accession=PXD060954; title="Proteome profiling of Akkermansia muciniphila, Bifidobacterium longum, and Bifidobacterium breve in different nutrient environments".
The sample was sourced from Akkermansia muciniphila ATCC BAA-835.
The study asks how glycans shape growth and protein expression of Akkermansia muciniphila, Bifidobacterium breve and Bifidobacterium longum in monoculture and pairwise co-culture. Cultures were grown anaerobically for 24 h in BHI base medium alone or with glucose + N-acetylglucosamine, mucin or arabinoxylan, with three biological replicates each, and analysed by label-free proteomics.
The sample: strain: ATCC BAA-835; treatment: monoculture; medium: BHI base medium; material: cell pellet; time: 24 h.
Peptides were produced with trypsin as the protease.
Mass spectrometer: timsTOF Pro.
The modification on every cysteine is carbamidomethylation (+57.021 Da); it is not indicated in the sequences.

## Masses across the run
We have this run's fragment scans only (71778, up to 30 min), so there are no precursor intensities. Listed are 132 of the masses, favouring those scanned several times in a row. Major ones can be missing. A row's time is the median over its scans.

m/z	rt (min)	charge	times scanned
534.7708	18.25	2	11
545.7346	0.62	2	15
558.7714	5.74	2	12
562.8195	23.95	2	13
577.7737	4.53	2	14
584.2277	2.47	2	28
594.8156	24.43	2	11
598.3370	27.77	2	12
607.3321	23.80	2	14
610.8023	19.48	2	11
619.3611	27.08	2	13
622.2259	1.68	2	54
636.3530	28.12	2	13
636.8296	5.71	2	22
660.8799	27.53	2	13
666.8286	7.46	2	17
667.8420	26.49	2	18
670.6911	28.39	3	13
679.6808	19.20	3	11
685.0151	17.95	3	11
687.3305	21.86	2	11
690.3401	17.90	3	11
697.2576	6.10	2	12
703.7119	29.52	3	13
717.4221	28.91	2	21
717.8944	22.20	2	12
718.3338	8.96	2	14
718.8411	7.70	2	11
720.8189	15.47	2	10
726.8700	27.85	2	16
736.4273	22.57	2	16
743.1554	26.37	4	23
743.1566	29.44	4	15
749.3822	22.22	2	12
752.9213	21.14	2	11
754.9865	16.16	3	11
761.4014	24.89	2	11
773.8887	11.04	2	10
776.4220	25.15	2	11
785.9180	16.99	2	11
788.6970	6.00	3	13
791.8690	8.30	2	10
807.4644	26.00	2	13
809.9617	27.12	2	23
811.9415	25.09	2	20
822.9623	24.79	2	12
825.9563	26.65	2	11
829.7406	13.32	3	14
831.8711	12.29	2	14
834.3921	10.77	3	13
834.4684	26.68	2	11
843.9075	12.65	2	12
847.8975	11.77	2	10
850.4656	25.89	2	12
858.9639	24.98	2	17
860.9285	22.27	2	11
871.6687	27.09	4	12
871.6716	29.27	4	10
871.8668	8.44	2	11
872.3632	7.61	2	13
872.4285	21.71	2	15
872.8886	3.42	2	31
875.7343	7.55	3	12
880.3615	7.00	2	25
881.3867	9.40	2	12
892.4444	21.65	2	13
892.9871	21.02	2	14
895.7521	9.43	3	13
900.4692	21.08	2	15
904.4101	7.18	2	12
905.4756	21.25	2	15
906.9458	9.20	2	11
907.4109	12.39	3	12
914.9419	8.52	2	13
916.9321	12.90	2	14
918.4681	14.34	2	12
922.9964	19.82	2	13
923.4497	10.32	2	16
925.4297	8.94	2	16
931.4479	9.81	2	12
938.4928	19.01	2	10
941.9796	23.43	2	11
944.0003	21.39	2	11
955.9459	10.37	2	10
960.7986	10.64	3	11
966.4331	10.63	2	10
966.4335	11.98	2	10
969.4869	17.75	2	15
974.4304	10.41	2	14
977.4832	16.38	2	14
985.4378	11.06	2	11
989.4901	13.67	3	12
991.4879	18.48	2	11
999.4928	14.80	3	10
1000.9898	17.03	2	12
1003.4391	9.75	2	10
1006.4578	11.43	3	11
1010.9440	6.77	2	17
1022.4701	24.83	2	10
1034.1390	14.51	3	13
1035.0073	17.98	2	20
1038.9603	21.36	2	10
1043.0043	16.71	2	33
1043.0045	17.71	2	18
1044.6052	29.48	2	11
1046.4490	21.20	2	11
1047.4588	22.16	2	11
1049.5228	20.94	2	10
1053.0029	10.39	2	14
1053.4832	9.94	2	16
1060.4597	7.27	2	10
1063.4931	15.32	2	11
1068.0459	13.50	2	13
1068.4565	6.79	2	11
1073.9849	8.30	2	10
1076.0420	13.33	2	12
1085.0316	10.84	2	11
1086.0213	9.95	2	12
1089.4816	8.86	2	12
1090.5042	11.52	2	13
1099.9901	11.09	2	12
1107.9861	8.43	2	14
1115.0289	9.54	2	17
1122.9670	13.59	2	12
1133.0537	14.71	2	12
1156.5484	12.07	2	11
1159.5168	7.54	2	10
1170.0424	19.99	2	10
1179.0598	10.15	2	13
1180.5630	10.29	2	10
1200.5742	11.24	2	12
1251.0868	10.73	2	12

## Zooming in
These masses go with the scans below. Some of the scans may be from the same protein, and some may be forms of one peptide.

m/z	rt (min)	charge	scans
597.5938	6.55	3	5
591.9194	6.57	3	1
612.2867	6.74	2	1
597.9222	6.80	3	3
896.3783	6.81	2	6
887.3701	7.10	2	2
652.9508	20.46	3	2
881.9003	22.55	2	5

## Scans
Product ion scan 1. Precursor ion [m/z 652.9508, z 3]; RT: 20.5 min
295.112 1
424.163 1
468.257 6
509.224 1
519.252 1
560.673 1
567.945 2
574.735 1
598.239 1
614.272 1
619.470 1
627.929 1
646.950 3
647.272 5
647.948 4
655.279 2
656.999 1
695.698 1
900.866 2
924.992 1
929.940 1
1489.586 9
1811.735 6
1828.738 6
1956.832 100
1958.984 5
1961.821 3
Top hit: RPVDPEDAFEPFGWEK with a calcium ion in place of two protons (+37.947 Da); the site is not settled
Confidence: uncertain, 40%
Could also be: none of these (uncertain, 60%)
From: Amino acid permease-associated region (Amuc_0037, B2UL95), if the peptide is right
Peak labels:
468.257  b4
519.252  y4
574.735  y9++
646.950  p-H2O+++
647.272  p-NH3+++
900.866  y15++
1489.586  y12
1956.832  p

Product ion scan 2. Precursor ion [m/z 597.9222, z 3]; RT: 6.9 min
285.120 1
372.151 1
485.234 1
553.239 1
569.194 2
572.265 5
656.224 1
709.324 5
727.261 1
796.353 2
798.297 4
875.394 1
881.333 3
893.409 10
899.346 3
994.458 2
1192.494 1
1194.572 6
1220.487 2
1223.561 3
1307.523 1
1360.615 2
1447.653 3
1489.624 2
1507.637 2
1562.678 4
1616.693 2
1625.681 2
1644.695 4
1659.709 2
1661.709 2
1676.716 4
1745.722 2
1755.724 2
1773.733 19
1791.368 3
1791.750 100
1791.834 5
Top hit: N[+0.9840]NDSHSAATPSHSISHE
Confidence: favoured, 80%
Could also be: NN[+0.9840]DSHSAATPSHSISHE (outside chance, 15%)
Too few site-determining ions to place the modification firmly.
From: Amino acid permease-associated region (Amuc_0037, B2UL95)
Peak labels for the first candidate:
285.120  y2
372.151  y3
485.234  y4
569.194  b5
572.265  y5
656.224  b6
709.324  y6
727.261  b7
796.353  y7
798.297  b8
875.394  y8-H2O
881.333  b9-H2O
893.409  y8
899.346  b9
994.458  y9
1192.494  a12
1220.487  b12
1223.561  y12
1307.523  b13
1360.615  y13
1447.653  y14
1489.624  b15-H2O
1507.637  b15
1562.678  y15
1616.693  a16
1644.695  b16
1659.709  y16-NH3
1676.716  y16
1791.750  p

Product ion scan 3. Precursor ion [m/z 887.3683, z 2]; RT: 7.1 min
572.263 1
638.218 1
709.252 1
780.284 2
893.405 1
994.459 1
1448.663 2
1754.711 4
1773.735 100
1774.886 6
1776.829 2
Top hit: N[-17.0265]NDSHSAATPSHSISHE
Confidence: outside chance, 20%
Could also be: NN[-17.0265]DSHSAATPSHSISHE (outside chance, 20%); none of these (uncertain, 60%)
Too few site-determining ions to place the modification firmly.
From: Amino acid permease-associated region (Amuc_0037, B2UL95), if the peptide is right
Peak labels for the first candidate:
572.263  y5
638.218  b6
709.252  b7
780.284  b8
893.405  y8
994.459  y9
1773.735  p

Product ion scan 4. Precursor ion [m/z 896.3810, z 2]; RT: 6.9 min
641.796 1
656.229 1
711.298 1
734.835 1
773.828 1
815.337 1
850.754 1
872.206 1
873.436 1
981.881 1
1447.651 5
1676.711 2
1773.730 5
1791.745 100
Top hit: N[+0.9840]NDSHSAATPSHSISHE
Confidence: outside chance, 30%
Could also be: NN[+0.9840]DSHSAATPSHSISHE (outside chance, 25%); none of these (uncertain, 45%)
Too few site-determining ions to place the modification firmly.
From: Amino acid permease-associated region (Amuc_0037, B2UL95), if the peptide is right
Peak labels for the first candidate:
656.229  b6
1447.651  y14
1676.711  y16
1791.745  p

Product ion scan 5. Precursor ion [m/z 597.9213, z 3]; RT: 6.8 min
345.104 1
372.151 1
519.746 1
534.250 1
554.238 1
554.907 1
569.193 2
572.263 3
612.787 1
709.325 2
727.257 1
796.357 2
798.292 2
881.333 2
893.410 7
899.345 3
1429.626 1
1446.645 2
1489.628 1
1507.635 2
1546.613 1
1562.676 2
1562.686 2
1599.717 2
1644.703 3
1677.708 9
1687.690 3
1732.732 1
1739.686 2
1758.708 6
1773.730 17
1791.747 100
Top hit: N[+0.9840]NDSHSAATPSHSISHE
Confidence: uncertain, 60%
Could also be: NN[+0.9840]DSHSAATPSHSISHE (outside chance, 35%)
Too few site-determining ions to place the modification firmly.
From: Amino acid permease-associated region (Amuc_0037, B2UL95)
Peak labels for the first candidate:
345.104  b3
372.151  y3
569.193  b5
572.263  y5
709.325  y6
727.257  b7
796.357  y7
798.292  b8
881.333  b9-H2O
893.410  y8
899.345  b9
1429.626  y14-H2O
1489.628  b15-H2O
1507.635  b15
1562.686  y15
1644.703  b16
1791.747  p

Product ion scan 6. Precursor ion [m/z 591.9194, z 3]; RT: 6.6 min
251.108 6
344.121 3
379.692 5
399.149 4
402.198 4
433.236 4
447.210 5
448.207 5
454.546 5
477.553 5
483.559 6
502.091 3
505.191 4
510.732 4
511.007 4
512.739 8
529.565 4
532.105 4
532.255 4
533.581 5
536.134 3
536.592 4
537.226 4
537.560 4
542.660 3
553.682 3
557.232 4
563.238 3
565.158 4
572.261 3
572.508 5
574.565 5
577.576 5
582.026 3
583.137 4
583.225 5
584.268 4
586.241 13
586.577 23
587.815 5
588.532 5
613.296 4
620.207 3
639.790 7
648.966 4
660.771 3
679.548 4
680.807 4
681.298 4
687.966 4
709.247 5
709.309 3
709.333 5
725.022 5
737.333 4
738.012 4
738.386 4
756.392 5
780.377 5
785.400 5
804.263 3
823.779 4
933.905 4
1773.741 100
Top hit: N[-17.0265]NDSHSAATPSHSISHE
Confidence: outside chance, 20%
Could also be: NN[-17.0265]DSHSAATPSHSISHE (outside chance, 20%); none of these (uncertain, 60%)
Too few site-determining ions to place the modification firmly.
From: Amino acid permease-associated region (Amuc_0037, B2UL95), if the peptide is right
Peak labels for the first candidate:
447.210  y8++
572.261  y5
586.241  p-NH3+++
586.577  p-NH3+++ isotope
620.207  b6-H2O
680.807  y13++
709.247  b7
709.333  y6

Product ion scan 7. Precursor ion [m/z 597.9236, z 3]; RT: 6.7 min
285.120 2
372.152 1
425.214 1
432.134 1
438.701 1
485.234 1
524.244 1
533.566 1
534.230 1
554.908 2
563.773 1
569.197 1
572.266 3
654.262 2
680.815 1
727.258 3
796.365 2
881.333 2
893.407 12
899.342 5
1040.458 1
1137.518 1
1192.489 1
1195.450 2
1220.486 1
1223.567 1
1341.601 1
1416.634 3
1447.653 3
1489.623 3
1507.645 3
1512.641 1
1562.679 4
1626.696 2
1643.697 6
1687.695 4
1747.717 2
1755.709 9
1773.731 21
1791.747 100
Top hit: N[+0.9840]NDSHSAATPSHSISHE
Confidence: favoured, 65%
Could also be: NN[+0.9840]DSHSAATPSHSISHE (outside chance, 35%)
Too few site-determining ions to place the modification firmly.
From: Amino acid permease-associated region (Amuc_0037, B2UL95)
Peak labels for the first candidate:
285.120  y2
372.152  y3
425.214  internal-SHSI
432.134  b4
485.234  y4
524.244  y10-H2O++
569.197  b5
572.266  y5
654.262  b13++
680.815  y13++
727.258  b7
796.365  y7
881.333  b9-H2O
893.407  y8
899.342  b9
1192.489  a12
1220.486  b12
1223.567  y12
1447.653  y14
1489.623  b15-H2O
1507.645  b15
1562.679  y15
1626.696  b16-H2O
1791.747  p

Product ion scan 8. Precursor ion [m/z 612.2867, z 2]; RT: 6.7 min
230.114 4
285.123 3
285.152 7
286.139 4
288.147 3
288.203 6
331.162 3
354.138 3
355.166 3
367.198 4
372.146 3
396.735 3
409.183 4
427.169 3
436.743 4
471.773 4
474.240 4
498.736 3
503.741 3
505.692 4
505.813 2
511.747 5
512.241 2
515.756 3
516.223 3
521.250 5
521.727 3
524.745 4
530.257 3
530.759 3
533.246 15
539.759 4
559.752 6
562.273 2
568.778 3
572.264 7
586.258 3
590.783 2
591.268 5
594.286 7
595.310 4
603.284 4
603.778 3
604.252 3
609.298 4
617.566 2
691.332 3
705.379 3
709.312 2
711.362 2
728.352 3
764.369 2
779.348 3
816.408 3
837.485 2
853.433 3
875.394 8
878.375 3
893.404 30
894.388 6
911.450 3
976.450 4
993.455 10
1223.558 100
Top hit: SAATPSHSISHE
Confidence: secure, 99%
From: Amino acid permease-associated region (Amuc_0037, B2UL95)
Peak labels:
230.114  b3
285.123  y2
286.139  internal-TPS
331.162  b4
354.138  y3-H2O
355.166  y6++
372.146  y3
409.183  internal-PSHS
533.246  y10++
568.778  y11++
572.264  y5
603.284  p-H2O++
603.778  p-NH3++
609.298  internal-PSHSIS
709.312  y6
875.394  y8-H2O
893.404  y8
976.450  y9-H2O
1223.558  p

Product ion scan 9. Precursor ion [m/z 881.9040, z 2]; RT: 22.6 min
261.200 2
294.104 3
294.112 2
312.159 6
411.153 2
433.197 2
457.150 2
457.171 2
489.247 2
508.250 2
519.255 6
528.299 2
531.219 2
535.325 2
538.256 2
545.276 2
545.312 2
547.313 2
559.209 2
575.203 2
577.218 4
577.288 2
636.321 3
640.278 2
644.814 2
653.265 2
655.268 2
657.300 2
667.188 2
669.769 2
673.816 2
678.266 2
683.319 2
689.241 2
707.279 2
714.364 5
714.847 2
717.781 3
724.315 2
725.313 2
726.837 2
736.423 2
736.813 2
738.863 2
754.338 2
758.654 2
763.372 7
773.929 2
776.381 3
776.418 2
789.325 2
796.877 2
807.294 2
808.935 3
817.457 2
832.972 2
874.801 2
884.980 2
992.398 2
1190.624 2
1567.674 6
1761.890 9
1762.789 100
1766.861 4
Top hit: PVDPEDAFEPFGWEK
Confidence: uncertain, 60%
Could also be: none of these (uncertain, 40%)
From: Amino acid permease-associated region (Amuc_0037, B2UL95), if the peptide is right
Peak labels:
312.159  b3
519.255  y4
538.256  b5
653.265  b6
724.315  b7
763.372  y6
1762.789  p

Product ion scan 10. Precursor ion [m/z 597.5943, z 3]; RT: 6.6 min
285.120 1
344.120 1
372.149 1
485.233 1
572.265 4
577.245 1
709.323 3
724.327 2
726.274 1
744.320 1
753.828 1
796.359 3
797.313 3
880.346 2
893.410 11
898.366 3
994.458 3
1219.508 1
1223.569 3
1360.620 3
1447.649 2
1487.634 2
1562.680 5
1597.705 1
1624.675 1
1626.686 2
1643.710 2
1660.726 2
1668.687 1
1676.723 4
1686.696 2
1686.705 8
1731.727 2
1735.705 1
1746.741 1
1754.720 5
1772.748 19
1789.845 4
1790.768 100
Relative to scan 8, this peptide measures about 567.20 Da heavier. Shared peaks include that scan's y2, y3, y5, y6 and y8. Moved by the same mass: that scan's b3 to 797.313 (b8 here), b4 to 898.366 (b9 here).
Top hit: NNDSHSAATPSHSISHE
Confidence: secure, 99%
From: Amino acid permease-associated region (Amuc_0037, B2UL95)
Peak labels:
285.120  y2
344.120  b3
372.149  y3
485.233  y4
572.265  y5
709.323  y6
724.327  y14++
726.274  b7
753.828  b15++
796.359  y7
797.313  b8
880.346  b9-H2O
893.410  y8
898.366  b9
994.458  y9
1219.508  b12
1223.569  y12
1360.620  y13
1447.649  y14
1562.680  y15
1626.686  b16-NH3
1643.710  b16
1676.723  y16
1790.768  p

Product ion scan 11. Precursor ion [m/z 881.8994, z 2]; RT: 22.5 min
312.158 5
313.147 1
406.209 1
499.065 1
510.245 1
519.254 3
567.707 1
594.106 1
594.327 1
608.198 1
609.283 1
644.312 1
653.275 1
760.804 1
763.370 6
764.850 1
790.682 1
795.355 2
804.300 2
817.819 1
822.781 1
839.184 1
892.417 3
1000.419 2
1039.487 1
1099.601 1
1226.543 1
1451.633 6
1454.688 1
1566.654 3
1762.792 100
Top hit: PVDPEDAFEPFGWEK
Confidence: secure, 99%
From: Amino acid permease-associated region (Amuc_0037, B2UL95)
Peak labels:
312.158  b3
519.254  y4
653.275  b6
763.370  y6
892.417  y7
1000.419  b9
1039.487  y8
1226.543  b11-H2O
1451.633  y12
1566.654  y13
1762.792  p

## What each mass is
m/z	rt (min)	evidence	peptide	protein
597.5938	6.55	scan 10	NNDSHSAATPSHSISHE	Amino acid permease-associated region (B2UL95)
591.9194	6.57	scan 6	N[-17.0265]NDSHSAATPSHSISHE (only a guess)	Amino acid permease-associated region (B2UL95), if the peptide is right
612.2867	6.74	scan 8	SAATPSHSISHE	Amino acid permease-associated region (B2UL95)
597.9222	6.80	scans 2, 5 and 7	N[+0.9840]NDSHSAATPSHSISHE (site uncertain)	Amino acid permease-associated region (B2UL95)
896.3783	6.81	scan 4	N[+0.9840]NDSHSAATPSHSISHE (only a guess)	Amino acid permease-associated region (B2UL95), if the peptide is right
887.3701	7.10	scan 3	N[-17.0265]NDSHSAATPSHSISHE (only a guess)	Amino acid permease-associated region (B2UL95), if the peptide is right
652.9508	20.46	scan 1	RPVDPEDAFEPFGWEK with a calcium ion in place of two protons (+37.947 Da); the site is not settled (only a guess)	Amino acid permease-associated region (B2UL95), if the peptide is right
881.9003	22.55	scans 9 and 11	PVDPEDAFEPFGWEK	Amino acid permease-associated region (B2UL95)

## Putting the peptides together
- Scans 2, 5, 7, 8, 10 and 11: 3 peptides of Amino acid permease-associated region (Amuc_0037, B2UL95). These scans cover residues 463-494 of its 494 residues. Scans 1, 3, 4, 6 and 9 may belong here too.